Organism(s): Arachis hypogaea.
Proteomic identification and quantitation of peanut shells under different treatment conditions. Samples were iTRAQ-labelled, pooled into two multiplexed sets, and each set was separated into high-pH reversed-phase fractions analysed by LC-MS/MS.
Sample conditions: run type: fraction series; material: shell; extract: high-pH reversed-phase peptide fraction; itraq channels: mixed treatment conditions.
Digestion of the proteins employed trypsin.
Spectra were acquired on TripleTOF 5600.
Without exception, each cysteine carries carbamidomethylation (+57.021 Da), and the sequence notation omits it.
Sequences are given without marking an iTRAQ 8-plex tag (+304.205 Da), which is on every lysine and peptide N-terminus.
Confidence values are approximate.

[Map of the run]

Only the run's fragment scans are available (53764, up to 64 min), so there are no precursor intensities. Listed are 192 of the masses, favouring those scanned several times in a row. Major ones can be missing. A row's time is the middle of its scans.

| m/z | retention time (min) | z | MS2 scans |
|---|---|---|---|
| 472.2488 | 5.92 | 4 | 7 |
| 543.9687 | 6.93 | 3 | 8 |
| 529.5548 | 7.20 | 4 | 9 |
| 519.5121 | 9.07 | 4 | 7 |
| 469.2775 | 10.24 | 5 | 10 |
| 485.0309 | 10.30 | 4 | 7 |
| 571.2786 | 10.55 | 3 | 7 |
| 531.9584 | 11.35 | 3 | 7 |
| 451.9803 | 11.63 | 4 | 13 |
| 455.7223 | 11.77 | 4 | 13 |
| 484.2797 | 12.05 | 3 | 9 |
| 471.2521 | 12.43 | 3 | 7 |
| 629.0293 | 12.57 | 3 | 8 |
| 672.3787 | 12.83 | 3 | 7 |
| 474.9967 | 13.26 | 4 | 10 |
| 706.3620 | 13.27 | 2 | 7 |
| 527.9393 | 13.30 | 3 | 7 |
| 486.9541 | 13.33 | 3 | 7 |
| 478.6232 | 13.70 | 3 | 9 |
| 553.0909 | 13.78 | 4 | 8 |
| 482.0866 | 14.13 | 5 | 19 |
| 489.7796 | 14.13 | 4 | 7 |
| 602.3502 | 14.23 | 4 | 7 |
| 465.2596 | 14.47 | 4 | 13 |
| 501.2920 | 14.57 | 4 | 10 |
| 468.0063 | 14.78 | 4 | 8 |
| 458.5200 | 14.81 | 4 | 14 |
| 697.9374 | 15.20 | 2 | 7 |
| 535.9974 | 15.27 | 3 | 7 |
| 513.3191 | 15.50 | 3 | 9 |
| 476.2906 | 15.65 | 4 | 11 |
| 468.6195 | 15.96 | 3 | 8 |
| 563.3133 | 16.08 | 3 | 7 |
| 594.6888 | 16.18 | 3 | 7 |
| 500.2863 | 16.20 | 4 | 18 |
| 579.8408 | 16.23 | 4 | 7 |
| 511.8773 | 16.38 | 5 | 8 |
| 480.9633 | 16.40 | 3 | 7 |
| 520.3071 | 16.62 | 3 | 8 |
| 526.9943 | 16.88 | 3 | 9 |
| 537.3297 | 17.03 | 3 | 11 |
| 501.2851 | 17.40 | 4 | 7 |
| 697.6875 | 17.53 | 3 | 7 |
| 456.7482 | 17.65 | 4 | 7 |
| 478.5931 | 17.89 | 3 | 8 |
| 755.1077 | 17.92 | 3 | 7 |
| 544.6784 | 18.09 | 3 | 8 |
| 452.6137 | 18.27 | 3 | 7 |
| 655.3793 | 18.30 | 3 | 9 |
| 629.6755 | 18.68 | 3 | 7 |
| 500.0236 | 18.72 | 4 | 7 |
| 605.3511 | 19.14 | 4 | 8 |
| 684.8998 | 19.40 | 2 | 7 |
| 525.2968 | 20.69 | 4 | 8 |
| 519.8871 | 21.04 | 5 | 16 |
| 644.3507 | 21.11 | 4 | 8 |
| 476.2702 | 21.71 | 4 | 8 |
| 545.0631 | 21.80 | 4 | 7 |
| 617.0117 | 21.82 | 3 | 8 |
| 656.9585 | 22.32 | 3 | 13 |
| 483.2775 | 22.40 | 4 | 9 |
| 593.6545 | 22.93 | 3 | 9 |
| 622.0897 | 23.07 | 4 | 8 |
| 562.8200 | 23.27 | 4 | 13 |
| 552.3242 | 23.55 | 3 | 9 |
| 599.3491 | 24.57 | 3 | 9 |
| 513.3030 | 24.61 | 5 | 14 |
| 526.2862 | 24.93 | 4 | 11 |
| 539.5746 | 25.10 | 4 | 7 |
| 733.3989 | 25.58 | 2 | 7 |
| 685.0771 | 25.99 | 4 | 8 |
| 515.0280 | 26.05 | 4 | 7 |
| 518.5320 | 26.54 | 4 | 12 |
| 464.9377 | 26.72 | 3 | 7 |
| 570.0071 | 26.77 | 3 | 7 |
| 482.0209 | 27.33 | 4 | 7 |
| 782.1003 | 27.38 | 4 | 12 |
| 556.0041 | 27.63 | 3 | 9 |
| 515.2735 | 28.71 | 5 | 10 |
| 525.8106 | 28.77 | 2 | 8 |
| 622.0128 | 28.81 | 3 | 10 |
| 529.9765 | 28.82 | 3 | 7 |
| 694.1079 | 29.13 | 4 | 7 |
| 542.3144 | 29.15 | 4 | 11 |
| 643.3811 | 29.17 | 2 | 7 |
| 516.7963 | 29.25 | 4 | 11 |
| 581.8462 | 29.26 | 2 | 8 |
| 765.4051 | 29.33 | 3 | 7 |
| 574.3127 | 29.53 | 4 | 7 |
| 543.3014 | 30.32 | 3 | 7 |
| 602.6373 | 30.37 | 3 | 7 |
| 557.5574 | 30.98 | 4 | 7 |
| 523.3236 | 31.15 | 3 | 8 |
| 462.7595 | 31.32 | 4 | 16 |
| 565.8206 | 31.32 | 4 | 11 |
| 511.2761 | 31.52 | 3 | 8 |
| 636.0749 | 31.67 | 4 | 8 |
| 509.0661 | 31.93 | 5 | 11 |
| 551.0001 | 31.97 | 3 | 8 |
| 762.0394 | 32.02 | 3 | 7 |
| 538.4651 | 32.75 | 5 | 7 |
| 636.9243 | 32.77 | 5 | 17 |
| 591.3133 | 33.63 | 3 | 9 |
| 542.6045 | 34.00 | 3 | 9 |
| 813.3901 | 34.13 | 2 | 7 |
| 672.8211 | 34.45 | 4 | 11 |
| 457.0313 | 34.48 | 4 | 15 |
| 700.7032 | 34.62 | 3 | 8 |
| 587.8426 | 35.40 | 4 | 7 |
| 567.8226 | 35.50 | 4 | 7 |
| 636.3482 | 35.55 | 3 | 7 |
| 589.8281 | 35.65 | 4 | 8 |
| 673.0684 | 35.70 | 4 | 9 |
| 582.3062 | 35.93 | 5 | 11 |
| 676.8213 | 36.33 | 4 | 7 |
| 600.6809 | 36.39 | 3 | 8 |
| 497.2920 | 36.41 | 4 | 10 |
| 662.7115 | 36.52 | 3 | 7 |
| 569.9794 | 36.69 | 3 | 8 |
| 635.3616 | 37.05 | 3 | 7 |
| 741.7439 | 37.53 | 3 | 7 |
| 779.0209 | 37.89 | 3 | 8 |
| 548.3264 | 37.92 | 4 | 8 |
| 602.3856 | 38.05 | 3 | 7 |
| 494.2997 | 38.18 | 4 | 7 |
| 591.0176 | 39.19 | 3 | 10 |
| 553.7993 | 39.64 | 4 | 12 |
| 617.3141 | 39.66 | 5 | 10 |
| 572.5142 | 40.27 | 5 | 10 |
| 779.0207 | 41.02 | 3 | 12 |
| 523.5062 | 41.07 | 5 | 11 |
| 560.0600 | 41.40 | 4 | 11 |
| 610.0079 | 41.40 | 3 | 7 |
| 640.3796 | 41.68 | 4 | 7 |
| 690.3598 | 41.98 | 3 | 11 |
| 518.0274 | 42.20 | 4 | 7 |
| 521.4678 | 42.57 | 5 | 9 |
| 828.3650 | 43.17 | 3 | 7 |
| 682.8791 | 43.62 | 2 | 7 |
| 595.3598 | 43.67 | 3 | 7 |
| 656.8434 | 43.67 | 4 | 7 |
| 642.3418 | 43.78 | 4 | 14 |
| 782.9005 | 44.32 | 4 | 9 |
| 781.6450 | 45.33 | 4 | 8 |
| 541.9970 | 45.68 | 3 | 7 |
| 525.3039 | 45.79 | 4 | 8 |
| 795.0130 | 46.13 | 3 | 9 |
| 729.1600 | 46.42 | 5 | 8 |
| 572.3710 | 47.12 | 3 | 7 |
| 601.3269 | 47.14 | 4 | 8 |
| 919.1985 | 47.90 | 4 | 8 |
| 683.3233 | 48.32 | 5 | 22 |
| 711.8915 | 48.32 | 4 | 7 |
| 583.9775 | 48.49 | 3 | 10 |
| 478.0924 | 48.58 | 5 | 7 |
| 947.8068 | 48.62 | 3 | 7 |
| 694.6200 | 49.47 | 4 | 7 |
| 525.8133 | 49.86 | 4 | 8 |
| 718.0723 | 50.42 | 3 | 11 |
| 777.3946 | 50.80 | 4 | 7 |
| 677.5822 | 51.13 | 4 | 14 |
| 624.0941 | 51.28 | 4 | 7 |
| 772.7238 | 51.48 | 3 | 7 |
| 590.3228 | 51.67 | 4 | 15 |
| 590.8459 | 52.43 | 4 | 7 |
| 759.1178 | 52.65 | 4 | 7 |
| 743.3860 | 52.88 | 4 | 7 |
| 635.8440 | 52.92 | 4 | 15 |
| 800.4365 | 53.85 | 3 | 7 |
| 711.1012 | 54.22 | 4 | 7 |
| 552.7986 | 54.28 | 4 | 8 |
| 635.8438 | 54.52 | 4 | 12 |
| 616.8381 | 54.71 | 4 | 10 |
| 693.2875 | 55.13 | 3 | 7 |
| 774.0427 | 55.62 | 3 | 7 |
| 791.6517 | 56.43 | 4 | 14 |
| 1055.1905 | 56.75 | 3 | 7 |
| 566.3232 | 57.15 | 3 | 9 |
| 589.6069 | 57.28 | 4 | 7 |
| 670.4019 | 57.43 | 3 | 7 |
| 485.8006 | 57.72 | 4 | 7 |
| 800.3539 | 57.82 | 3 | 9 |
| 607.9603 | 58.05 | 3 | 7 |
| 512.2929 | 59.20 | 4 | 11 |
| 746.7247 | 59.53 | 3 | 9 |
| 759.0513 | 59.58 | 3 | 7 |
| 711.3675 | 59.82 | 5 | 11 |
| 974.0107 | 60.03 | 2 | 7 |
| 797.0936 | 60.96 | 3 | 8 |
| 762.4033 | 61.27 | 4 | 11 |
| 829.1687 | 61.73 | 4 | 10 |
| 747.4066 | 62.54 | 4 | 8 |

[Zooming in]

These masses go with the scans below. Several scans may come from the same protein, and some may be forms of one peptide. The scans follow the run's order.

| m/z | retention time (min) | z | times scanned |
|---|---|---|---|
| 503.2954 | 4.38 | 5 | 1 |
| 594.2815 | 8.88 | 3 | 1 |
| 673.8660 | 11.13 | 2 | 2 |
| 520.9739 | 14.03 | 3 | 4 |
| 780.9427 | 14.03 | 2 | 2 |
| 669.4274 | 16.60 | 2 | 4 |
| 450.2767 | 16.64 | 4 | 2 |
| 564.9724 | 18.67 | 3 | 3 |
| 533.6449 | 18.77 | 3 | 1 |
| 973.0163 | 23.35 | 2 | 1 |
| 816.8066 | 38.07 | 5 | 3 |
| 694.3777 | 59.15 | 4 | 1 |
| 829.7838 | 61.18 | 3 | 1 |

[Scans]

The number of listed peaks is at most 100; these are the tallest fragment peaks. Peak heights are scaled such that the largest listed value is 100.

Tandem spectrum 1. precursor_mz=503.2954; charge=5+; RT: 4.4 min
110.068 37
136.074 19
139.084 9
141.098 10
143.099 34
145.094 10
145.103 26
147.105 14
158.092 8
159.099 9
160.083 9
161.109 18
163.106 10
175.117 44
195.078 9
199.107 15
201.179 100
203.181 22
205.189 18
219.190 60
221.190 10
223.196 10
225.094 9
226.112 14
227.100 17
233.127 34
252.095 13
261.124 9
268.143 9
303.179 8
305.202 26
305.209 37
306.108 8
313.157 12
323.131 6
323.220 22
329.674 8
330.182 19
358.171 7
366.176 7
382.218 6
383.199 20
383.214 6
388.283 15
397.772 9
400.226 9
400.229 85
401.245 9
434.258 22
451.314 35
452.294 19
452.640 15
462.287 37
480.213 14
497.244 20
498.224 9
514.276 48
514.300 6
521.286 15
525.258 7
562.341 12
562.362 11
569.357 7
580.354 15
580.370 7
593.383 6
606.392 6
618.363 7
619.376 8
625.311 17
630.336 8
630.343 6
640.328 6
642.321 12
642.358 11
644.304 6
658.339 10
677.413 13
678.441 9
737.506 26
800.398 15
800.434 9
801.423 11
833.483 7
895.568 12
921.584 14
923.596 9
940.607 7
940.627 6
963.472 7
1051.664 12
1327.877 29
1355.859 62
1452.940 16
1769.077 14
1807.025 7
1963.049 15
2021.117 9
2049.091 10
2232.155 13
Match: KGEKPPYGTQNPQR [0.99]
Source protein: NADH dehydrogenase [ubiquinone] flavoprotein 2 (Ahy_A07g033273, A0A445C8V8)
Matched peaks:
* 136.074 = imm(Y)
* 158.092 = y1-NH3
* 175.117 = y1
* 303.179 = y2
* 313.157 = y5-NH3^2+
* 382.218 = y3-H2O
* 383.199 = y3-NH3
* 397.772 = b2^2+
* 400.229 = y3
* 462.287 = b3^2+
* 497.244 = y4-NH3
* 514.276 = y4
* 625.311 = y5-NH3
* 642.321 = y5
* 644.304 = internal PPYGTQ
* 678.441 = b4^2+
* 737.506 = b1
* 800.398 = y7
* 895.568 = a3
* 963.472 = y8
* 1327.877 = a4
* 1355.859 = b4
* 1452.940 = b5

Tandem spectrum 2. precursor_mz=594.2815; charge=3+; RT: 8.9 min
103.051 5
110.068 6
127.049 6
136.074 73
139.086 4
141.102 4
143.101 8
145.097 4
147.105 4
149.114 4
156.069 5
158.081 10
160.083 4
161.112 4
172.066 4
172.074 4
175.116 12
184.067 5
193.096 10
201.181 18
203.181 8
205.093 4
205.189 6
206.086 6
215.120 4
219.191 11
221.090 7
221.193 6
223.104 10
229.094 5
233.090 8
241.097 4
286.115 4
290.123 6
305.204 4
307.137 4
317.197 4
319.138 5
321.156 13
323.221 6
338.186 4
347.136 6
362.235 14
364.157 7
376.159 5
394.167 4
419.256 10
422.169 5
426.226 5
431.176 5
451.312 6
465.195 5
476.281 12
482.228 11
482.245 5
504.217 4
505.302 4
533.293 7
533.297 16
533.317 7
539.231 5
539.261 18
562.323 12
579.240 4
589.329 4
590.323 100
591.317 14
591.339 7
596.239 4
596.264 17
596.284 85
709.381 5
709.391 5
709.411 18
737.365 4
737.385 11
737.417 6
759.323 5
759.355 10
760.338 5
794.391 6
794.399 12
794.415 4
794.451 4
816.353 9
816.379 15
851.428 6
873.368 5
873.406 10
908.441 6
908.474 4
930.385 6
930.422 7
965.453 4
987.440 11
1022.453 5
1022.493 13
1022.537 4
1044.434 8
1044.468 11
Match: GGGGGFGGGGGYGGGSYR [0.99]
Source protein: RRM domain-containing protein (Ahy_B06g082323, A0A444YN73)
Matched peaks:
* 136.074 = imm(Y)
* 175.116 = y1
* 229.094 = internal GGGG
* 319.138 = internal GGGF
* 321.156 = y2-NH3
* 338.186 = y2
* 362.235 = b1
* 419.256 = b2
* 476.281 = b3
* 482.228 = y4
* 505.302 = a4
* 533.297 = b4
* 539.261 = y5
* 562.323 = a5
* 590.323 = b5
* 596.264 = y13^2+
* 596.284 = y6
* 709.391 = a6
* 737.385 = b6
* 759.355 = y7
* 794.415 = b7
* 816.353 = y8
* 851.428 = b8
* 873.368 = y9
* 908.441 = b9
* 930.422 = y10
* 987.440 = y11
* 1022.493 = b11
* 1044.434 = y12

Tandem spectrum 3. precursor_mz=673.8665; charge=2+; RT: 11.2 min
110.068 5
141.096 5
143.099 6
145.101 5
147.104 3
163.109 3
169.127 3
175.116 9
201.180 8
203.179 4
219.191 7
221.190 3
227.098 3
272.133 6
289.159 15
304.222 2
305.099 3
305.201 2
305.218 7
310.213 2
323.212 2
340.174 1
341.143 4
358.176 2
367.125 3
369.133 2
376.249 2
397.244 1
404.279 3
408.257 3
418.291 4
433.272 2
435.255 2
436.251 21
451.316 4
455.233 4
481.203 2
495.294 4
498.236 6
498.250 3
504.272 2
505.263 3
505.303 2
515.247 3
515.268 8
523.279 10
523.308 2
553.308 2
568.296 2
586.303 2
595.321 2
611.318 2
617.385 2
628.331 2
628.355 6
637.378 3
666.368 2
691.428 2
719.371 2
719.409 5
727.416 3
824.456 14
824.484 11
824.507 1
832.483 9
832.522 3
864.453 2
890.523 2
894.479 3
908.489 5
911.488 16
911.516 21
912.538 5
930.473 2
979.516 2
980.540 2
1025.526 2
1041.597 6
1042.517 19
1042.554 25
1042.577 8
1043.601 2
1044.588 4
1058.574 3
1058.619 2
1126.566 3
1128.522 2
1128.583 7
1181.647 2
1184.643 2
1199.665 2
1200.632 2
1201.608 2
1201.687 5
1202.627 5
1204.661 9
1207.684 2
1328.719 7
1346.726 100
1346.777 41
Match: MSPVLPENR [0.99]
Source protein: Uncharacterized protein (Ahy_A02g005616, A0A445E7R6)
Matched peaks:
* 175.116 = y1
* 272.133 = y2-NH3
* 289.159 = y2
* 341.143 = internal PEN
* 397.244 = internal SPVL
* 408.257 = a1
* 436.251 = b1
* 495.294 = a2
* 498.236 = y4-NH3
* 505.263 = b2-H2O
* 515.247 = y4
* 523.279 = b2
* 611.318 = y5-NH3
* 628.331 = y5
* 719.409 = b4
* 727.416 = y6
* 824.456 = y7
* 832.483 = b5
* 911.488 = y8
* 911.516 = b6-H2O
* 1058.574 = b7
* 1346.726 = prec

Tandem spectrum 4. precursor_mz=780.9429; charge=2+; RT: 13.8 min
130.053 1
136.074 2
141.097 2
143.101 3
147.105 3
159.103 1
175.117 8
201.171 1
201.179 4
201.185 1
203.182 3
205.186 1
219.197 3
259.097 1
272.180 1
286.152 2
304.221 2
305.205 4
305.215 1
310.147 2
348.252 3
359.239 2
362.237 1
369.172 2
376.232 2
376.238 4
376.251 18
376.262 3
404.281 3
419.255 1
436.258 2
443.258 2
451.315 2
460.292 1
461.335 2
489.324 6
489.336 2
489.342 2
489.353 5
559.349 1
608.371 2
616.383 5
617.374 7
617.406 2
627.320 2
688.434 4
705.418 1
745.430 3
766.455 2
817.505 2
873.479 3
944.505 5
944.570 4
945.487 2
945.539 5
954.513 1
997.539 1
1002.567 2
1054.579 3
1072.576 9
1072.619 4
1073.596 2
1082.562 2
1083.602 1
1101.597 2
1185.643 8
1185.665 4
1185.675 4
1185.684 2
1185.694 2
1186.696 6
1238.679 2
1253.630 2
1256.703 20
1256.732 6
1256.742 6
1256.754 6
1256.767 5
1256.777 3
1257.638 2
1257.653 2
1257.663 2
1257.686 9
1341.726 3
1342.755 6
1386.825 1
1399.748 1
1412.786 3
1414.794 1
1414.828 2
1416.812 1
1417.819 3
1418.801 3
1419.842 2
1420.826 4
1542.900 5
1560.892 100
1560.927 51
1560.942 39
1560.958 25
Match: AIQAQEGVTALR [0.99]
Source protein: Uncharacterized protein (Ahy_A02g005616, A0A445E7R6)
Matched peaks:
* 175.117 = y1
* 305.215 = intact tag
* 348.252 = a1
* 359.239 = y3
* 376.251 = b1
* 443.258 = y4-NH3
* 460.292 = y4
* 461.335 = a2
* 489.336 = b2
* 559.349 = y5
* 616.383 = y6
* 688.434 = b4
* 745.430 = y7
* 873.479 = y8
* 944.505 = y9
* 945.539 = b6
* 1002.567 = b7
* 1054.579 = y10-H2O
* 1072.576 = y10
* 1083.602 = b8-H2O
* 1185.643 = b9-NH3
* 1185.665 = y11
* 1256.703 = b10-NH3

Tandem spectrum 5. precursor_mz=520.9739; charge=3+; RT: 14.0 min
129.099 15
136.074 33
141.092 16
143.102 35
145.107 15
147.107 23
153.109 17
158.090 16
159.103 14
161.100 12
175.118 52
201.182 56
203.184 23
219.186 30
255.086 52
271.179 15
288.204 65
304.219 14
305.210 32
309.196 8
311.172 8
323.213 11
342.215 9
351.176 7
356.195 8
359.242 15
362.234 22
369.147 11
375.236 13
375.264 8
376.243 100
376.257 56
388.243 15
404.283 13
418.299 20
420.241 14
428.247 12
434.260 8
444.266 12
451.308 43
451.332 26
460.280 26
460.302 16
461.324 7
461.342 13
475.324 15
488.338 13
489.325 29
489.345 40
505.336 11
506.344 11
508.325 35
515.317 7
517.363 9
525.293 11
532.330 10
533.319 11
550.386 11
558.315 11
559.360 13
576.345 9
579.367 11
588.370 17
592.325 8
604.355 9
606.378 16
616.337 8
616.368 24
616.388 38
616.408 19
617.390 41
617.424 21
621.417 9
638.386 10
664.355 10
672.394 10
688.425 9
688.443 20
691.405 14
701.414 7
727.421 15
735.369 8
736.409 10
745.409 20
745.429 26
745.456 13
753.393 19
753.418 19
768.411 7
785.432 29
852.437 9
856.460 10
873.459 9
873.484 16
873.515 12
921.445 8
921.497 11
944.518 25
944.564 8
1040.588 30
Same neutral mass as scan 4, in a different charge state and at about the same time. The peaks in common include that scan's b4, y1, y3, y4, y5, y7, y8 and y9.
Match: AIQAQEGVTALR [0.99]
Source protein: Uncharacterized protein (Ahy_A02g005616, A0A445E7R6)
Matched peaks:
* 158.090 = y1-NH3
* 175.118 = y1
* 271.179 = y2-NH3
* 288.204 = y2
* 305.210 = intact tag
* 342.215 = y3-NH3
* 359.242 = y3
* 376.243 = b1
* 460.280 = y4
* 461.342 = a2
* 489.325 = b2
* 559.360 = y5
* 616.368 = y6
* 617.390 = b3
* 688.425 = b4
* 727.421 = y7-H2O
* 745.429 = y7
* 856.460 = y8-NH3
* 873.484 = y8
* 944.518 = y9

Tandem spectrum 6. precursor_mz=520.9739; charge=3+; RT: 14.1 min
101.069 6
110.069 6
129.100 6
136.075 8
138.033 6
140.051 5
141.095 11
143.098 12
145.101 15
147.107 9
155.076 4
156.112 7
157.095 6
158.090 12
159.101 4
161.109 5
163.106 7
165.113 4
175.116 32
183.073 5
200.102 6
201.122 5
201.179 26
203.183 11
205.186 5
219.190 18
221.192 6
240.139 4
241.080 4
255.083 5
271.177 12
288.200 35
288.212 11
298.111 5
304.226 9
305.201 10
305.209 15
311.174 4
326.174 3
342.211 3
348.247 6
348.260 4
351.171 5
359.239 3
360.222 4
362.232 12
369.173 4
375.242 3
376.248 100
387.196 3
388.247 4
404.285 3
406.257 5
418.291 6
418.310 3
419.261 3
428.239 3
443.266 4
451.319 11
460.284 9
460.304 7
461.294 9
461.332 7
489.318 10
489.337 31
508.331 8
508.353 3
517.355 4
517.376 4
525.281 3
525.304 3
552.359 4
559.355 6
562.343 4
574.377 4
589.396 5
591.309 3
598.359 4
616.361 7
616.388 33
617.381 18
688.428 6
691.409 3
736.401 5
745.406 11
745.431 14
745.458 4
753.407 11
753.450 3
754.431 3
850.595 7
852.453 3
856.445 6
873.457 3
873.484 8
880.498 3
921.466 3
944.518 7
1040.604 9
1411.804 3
Same precursor as scan 5 and at about the same time. The peaks in common include that scan's y1, y2, y3, y4, y5, y7, y8 and y9.
Match: AIQAQEGVTALR [0.99]
Source protein: Uncharacterized protein (Ahy_A02g005616, A0A445E7R6)
Matched peaks:
* 101.069 = imm(Q)
* 129.100 = internal GV-CO
* 157.095 = internal GV
* 158.090 = y1-NH3
* 175.116 = y1
* 200.102 = internal QA
* 201.122 = internal VT
* 271.177 = y2-NH3
* 288.200 = y2
* 305.209 = intact tag
* 342.211 = y3-NH3
* 348.260 = a1
* 359.239 = y3
* 376.248 = b1
* 428.239 = y8-H2O^2+
* 443.266 = y4-NH3
* 460.284 = y4
* 461.332 = a2
* 489.337 = b2
* 559.355 = y5
* 589.396 = a3
* 598.359 = y6-H2O
* 616.388 = y6
* 617.381 = b3
* 688.428 = b4
* 745.431 = y7
* 856.445 = y8-NH3
* 873.484 = y8
* 944.518 = y9

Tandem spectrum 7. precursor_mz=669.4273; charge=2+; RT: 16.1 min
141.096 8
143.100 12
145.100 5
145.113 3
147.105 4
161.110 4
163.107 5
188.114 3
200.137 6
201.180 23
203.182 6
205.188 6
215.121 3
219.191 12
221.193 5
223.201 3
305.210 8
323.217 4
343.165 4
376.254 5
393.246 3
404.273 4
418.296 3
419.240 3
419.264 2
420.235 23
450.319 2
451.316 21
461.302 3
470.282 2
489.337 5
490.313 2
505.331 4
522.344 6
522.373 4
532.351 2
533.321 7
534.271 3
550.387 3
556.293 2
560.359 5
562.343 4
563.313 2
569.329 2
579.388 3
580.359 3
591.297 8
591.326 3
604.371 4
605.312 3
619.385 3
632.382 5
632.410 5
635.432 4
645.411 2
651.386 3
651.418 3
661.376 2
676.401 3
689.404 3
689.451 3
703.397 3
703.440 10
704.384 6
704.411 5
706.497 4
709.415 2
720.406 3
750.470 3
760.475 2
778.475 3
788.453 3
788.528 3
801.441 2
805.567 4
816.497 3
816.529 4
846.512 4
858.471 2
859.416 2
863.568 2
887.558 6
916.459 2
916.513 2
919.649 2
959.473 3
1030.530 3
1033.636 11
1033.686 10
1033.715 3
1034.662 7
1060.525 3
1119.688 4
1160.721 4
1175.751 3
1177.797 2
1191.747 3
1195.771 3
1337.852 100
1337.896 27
Match: DIVAIAK [0.35]
Matched peaks:
* 305.210 = intact tag
* 420.235 = b1
* 451.316 = y1
* 505.331 = a2
* 522.344 = y2
* 533.321 = b2
* 632.382 = b3
* 635.432 = y3
* 689.451 = y4-NH3
* 703.440 = b4
* 788.528 = y5-NH3
* 816.529 = b5
* 887.558 = b6
* 1337.852 = prec

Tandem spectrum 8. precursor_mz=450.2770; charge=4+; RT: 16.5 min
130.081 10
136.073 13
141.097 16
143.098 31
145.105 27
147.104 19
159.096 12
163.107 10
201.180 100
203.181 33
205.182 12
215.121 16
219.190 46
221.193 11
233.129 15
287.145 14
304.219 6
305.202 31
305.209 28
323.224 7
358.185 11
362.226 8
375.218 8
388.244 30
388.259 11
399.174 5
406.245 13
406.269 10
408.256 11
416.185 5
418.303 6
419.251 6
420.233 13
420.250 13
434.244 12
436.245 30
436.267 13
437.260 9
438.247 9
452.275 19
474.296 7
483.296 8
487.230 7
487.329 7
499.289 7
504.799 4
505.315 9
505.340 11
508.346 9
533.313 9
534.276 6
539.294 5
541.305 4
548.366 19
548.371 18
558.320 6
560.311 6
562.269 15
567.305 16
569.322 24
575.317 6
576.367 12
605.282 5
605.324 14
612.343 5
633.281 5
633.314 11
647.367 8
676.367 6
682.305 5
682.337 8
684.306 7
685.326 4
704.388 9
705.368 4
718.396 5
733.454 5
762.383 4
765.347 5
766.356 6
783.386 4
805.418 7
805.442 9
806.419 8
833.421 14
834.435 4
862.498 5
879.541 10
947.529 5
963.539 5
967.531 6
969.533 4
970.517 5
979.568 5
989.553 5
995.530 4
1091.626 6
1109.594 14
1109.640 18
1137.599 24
Match: TVAFREELPK [0.90]
Source protein: Acyl-activating enzyme 5, peroxisomal (Ahy_A07g032342, A0A445C6T5)
Matched peaks:
* 504.799 = b6^2+
* 548.371 = y2
* 560.311 = b7-H2O^2+
* 569.322 = b7^2+
* 576.367 = b3
* 647.367 = y8^2+
* 862.498 = b5-NH3
* 879.541 = b5
* 1137.599 = b7

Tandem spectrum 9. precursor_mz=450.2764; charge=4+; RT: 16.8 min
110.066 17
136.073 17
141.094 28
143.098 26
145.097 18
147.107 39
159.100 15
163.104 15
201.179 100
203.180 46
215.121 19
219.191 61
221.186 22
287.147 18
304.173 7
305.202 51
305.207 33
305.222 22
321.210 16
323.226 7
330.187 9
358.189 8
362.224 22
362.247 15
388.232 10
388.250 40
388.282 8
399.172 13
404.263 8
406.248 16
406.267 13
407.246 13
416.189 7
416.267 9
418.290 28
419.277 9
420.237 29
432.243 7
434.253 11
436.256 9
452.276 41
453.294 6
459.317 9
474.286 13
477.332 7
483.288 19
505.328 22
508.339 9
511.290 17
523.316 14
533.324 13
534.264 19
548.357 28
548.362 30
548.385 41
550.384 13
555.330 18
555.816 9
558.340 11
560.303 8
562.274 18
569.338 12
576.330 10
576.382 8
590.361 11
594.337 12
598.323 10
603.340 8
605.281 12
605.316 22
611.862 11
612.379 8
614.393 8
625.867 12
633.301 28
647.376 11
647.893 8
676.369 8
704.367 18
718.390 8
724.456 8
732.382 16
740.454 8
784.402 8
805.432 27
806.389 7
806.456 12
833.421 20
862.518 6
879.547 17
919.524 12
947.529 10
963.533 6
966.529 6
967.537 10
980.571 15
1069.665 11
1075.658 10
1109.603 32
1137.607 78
Same precursor as scan 8 and at about the same time. Shared peaks include scan 8's b5, b7, y2 and y8^2+.
Match: TVAFREELPK [0.90]
Source protein: Acyl-activating enzyme 5, peroxisomal (Ahy_A07g032342, A0A445C6T5)
Matched peaks:
* 406.267 = b1
* 477.332 = a2
* 505.328 = b2
* 548.362 = y2
* 560.303 = b7-H2O^2+
* 603.340 = y7-NH3^2+
* 611.862 = y7^2+
* 625.867 = b8^2+
* 647.376 = y8^2+
* 862.518 = b5-NH3
* 879.547 = b5
* 919.524 = y5
* 1075.658 = y6
* 1137.607 = b7

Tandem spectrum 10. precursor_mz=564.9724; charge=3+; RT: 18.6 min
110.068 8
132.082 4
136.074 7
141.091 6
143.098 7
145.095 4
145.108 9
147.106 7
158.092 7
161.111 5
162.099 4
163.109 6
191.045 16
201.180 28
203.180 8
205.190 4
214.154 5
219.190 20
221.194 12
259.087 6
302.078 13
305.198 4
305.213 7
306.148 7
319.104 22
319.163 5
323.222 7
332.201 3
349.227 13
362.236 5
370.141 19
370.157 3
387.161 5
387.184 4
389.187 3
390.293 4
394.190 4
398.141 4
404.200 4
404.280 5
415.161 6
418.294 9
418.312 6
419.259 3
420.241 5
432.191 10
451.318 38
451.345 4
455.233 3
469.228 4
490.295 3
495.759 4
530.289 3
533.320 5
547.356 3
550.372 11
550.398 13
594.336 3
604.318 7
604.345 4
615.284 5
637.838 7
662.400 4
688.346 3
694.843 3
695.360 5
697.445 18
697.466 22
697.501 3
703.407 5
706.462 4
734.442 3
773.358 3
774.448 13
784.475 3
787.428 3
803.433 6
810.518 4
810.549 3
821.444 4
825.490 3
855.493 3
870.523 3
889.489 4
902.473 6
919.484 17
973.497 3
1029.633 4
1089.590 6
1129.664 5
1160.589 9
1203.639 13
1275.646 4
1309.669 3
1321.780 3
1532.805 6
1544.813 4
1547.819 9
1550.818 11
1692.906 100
Match: IDRDDAVNAMLR [0.90]
Source protein: NADP-dependent oxidoreductase domain-containing protein (Ahy_A02g006687, A0A445EB02)
Matched peaks:
* 158.092 = y1-NH3
* 305.213 = intact tag
* 418.294 = b1
* 495.759 = b6^2+
* 533.320 = b2
* 604.318 = y5
* 637.838 = b9^2+
* 694.843 = b10-NH3^2+
* 787.428 = b4-NH3
* 919.484 = b5
* 973.497 = b6-NH3
* 1089.590 = b7
* 1160.589 = y10
* 1203.639 = b8
* 1692.906 = prec

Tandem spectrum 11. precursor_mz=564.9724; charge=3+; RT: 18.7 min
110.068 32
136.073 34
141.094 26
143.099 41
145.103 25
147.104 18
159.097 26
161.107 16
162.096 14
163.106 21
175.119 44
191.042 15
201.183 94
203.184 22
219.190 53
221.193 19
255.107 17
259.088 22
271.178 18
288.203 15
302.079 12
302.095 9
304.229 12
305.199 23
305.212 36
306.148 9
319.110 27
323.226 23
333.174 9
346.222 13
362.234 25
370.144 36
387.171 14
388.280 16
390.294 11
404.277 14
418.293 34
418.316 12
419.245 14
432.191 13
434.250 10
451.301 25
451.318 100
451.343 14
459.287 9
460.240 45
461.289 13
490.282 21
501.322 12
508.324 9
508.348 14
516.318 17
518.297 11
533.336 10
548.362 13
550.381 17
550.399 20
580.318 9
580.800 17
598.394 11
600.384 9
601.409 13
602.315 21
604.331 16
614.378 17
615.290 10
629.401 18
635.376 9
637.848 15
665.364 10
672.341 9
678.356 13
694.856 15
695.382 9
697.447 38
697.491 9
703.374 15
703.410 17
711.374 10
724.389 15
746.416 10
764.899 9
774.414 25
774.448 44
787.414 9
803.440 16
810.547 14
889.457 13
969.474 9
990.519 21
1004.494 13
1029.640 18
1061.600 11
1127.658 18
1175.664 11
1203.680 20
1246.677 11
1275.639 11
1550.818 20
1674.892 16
Same precursor as scan 10 and at about the same time. The peaks in common include that scan's b1, b9^2+ and y5.
Match: IDRDDAVNAMLR [0.99]
Source protein: NADP-dependent oxidoreductase domain-containing protein (Ahy_A02g006687, A0A445EB02)
Matched peaks:
* 175.119 = y1
* 271.178 = y2-NH3
* 288.203 = y2
* 305.212 = intact tag
* 418.293 = b1
* 419.245 = y3
* 460.240 = b5^2+
* 490.282 = y4
* 580.800 = y10^2+
* 602.315 = b8^2+
* 604.331 = y5
* 637.848 = b9^2+
* 694.856 = b10-NH3^2+
* 774.414 = y7
* 787.414 = b4-NH3
* 889.457 = y8
* 990.519 = b6
* 1004.494 = y9

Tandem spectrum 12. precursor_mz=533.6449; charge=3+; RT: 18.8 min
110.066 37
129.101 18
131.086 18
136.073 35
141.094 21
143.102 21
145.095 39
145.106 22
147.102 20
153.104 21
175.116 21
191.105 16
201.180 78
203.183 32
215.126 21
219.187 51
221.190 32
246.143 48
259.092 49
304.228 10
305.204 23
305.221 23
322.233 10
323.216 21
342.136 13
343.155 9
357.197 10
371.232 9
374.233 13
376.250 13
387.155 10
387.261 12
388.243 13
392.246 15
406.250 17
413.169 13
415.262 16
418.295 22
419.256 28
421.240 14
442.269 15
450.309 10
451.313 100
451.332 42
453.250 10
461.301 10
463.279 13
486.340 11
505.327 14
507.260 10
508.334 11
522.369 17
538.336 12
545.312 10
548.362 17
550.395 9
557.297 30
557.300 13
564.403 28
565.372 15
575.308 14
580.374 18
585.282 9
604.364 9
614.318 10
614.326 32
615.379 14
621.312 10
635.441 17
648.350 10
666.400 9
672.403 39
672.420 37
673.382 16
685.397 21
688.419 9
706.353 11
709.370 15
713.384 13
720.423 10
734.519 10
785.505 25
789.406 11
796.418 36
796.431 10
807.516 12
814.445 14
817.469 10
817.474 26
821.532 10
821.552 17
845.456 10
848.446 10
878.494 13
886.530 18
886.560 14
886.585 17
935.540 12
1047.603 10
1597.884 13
Match: HDGVTLGEVVIR [0.90]
Source protein: a variant or close relative of Acyl-activating enzyme 5, peroxisomal (Ahy_A07g032342, A0A445C6T5)
Matched peaks:
* 175.116 = y1
* 357.197 = b4^2+
* 442.269 = b1
* 486.340 = y4
* 557.297 = b8^2+
* 557.300 = b2
* 614.318 = b3
* 615.379 = y5
* 672.403 = y6
* 713.384 = b4
* 796.431 = b5-H2O
* 814.445 = b5
* 886.530 = y8

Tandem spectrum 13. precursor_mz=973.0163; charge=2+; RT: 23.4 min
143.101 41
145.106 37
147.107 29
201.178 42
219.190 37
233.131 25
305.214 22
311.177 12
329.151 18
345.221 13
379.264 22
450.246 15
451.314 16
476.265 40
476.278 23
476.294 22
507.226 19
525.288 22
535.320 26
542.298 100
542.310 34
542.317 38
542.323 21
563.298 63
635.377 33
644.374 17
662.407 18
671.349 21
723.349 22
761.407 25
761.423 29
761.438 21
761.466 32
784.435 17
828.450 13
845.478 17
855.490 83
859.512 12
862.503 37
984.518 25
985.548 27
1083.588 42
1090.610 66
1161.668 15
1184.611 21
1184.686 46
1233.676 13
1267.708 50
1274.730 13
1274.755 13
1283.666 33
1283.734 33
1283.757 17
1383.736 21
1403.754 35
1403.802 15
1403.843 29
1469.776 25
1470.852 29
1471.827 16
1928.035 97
Match: GNSVVTVEALEPVNRG [0.99]
Source protein: Small nuclear ribonucleoprotein G (Ahy_A06g030616, A0A445CWU1)
Matched peaks:
* 305.214 = intact tag
* 329.151 = y3-NH3
* 476.278 = b2
* 525.288 = y5-NH3
* 535.320 = a3
* 542.298 = y10^2+
* 542.310 = y5
* 644.374 = b4-H2O
* 671.349 = y6
* 761.438 = b5
* 784.435 = y7
* 845.478 = b6-NH3
* 862.503 = b6
* 984.518 = y9
* 1083.588 = y10
* 1090.610 = b8
* 1184.611 = y11
* 1274.730 = b10
* 1403.754 = b11
* 1469.776 = y14

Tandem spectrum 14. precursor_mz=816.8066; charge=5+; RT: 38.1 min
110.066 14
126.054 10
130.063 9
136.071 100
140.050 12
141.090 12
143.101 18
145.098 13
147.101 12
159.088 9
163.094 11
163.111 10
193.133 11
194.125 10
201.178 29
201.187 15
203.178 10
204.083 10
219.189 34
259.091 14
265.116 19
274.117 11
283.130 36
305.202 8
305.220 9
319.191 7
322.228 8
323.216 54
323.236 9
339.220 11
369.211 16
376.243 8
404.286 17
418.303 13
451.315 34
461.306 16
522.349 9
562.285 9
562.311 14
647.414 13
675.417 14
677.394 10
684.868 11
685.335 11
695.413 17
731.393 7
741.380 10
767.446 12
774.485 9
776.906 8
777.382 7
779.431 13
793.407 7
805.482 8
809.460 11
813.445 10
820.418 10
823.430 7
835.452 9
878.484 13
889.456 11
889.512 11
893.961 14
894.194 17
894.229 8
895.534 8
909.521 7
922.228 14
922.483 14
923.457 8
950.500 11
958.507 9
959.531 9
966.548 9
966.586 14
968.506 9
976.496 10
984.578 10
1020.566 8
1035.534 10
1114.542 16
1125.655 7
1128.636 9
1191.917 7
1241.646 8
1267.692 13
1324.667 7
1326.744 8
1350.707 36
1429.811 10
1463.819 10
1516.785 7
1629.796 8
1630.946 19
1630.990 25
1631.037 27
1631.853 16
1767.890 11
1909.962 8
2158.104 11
Match: unassigned

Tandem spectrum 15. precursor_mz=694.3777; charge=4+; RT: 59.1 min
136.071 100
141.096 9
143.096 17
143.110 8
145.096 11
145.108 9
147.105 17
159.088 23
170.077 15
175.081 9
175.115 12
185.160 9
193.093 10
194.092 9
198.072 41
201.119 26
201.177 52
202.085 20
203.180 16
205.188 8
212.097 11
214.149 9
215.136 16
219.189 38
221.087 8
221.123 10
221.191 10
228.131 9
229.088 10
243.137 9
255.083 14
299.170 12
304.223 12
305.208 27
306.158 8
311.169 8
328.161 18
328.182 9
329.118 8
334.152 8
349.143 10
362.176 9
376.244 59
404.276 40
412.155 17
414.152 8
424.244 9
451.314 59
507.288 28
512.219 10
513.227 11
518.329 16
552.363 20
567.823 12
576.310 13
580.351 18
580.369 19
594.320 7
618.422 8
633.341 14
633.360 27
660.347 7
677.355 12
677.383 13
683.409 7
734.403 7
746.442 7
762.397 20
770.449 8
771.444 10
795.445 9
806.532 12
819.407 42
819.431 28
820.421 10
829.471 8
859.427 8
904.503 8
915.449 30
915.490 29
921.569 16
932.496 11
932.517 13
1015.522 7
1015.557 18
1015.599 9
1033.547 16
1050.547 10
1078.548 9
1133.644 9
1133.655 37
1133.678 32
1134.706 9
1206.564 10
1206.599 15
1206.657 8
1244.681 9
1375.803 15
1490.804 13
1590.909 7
Match: VNDEGITFYNNVINALLEK [0.99]
Source protein: Beta-glucosidase (Ahy_B08g090291, A0A444XZY0)
Matched peaks:
* 404.276 = b1
* 451.314 = y1
* 518.329 = b2
* 580.369 = y2
* 633.360 = b3
* 734.403 = a4
* 762.397 = b4
* 806.532 = y4
* 819.407 = b5
* 904.503 = a6
* 915.490 = b6-NH3
* 932.496 = b6
* 1015.522 = b7-H2O
* 1033.547 = b7

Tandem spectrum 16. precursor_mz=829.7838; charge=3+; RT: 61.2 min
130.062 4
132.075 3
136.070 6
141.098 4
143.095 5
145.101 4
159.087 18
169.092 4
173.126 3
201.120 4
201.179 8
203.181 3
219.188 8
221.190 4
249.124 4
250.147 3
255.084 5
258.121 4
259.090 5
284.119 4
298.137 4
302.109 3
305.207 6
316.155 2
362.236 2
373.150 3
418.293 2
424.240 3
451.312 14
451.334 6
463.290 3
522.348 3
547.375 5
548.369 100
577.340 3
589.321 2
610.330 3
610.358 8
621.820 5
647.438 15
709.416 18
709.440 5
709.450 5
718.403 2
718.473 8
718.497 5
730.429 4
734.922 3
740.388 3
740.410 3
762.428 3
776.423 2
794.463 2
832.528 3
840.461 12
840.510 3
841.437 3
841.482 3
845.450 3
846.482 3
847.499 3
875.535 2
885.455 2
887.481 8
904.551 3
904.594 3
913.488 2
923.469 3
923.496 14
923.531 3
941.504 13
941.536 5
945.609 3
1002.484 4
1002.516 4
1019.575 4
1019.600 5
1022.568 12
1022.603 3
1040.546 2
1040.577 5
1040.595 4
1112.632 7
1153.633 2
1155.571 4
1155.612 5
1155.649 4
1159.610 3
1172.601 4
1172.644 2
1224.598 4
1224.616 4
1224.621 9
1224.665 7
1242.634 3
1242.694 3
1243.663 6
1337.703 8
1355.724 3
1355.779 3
Match: GTFVMTVDSLIDWAVPK [0.99]
Source protein: Acyl-activating enzyme 5, peroxisomal (Ahy_A07g032342, A0A445C6T5)
Matched peaks:
* 249.124 = internal TF
* 258.121 = internal WA
* 362.236 = b1
* 373.150 = internal DWA
* 451.312 = y1
* 463.290 = b2
* 548.369 = y2
* 610.358 = b3
* 647.438 = y3
* 709.416 = b4
* 718.473 = y4
* 840.461 = b5
* 904.551 = y5
* 923.496 = b6-H2O
* 941.504 = b6
* 1019.575 = y6
* 1022.568 = b7-H2O
* 1040.577 = b7
* 1155.612 = b8
* 1224.621 = b9-H2O
* 1242.634 = b9
* 1337.703 = b10-H2O
* 1355.724 = b10

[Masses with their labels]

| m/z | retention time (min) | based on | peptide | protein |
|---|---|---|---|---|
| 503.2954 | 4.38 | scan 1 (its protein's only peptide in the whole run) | KGEKPPYGTQNPQR | NADH dehydrogenase [ubiquinone] flavoprotein 2 (A0A445C8V8) (rests on one peptide) |
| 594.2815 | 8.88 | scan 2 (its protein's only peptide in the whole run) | GGGGGFGGGGGYGGGSYR | RRM domain-containing protein (A0A444YN73) (rests on one peptide) |
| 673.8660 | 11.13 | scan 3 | MSPVLPENR | Uncharacterized protein (A0A445E7R6) |
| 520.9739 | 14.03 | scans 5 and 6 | AIQAQEGVTALR | Uncharacterized protein (A0A445E7R6) |
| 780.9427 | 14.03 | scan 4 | AIQAQEGVTALR | Uncharacterized protein (A0A445E7R6) |
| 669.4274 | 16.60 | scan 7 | DIVAIAK (only a guess) | - |
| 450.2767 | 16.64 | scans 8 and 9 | TVAFREELPK | Acyl-activating enzyme 5, peroxisomal (A0A445C6T5) |
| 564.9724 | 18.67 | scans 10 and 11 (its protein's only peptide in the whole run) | IDRDDAVNAMLR | NADP-dependent oxidoreductase domain-containing protein (A0A445EB02) (rests on one peptide) |
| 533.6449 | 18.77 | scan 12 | HDGVTLGEVVIR | a variant or close relative of Acyl-activating enzyme 5, peroxisomal (A0A445C6T5) |
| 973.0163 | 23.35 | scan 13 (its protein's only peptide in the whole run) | GNSVVTVEALEPVNRG | Small nuclear ribonucleoprotein G (A0A445CWU1) (rests on one peptide) |
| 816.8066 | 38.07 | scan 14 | unlabelled | - |
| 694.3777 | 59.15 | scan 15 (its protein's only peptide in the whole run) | VNDEGITFYNNVINALLEK | Beta-glucosidase (A0A444XZY0) (rests on one peptide) |
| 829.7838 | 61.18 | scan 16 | GTFVMTVDSLIDWAVPK | Acyl-activating enzyme 5, peroxisomal (A0A445C6T5) |

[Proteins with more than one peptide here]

- Scans 3, 4, 5 and 6: 2 peptides of Uncharacterized protein (Ahy_A02g005616, A0A445E7R6). These scans cover residues 167-175 and 261-272 of its 487 residues.
- Scans 8, 9, 12 and 16: 3 peptides of Acyl-activating enzyme 5, peroxisomal (Ahy_A07g032342, A0A445C6T5) or of its close relatives.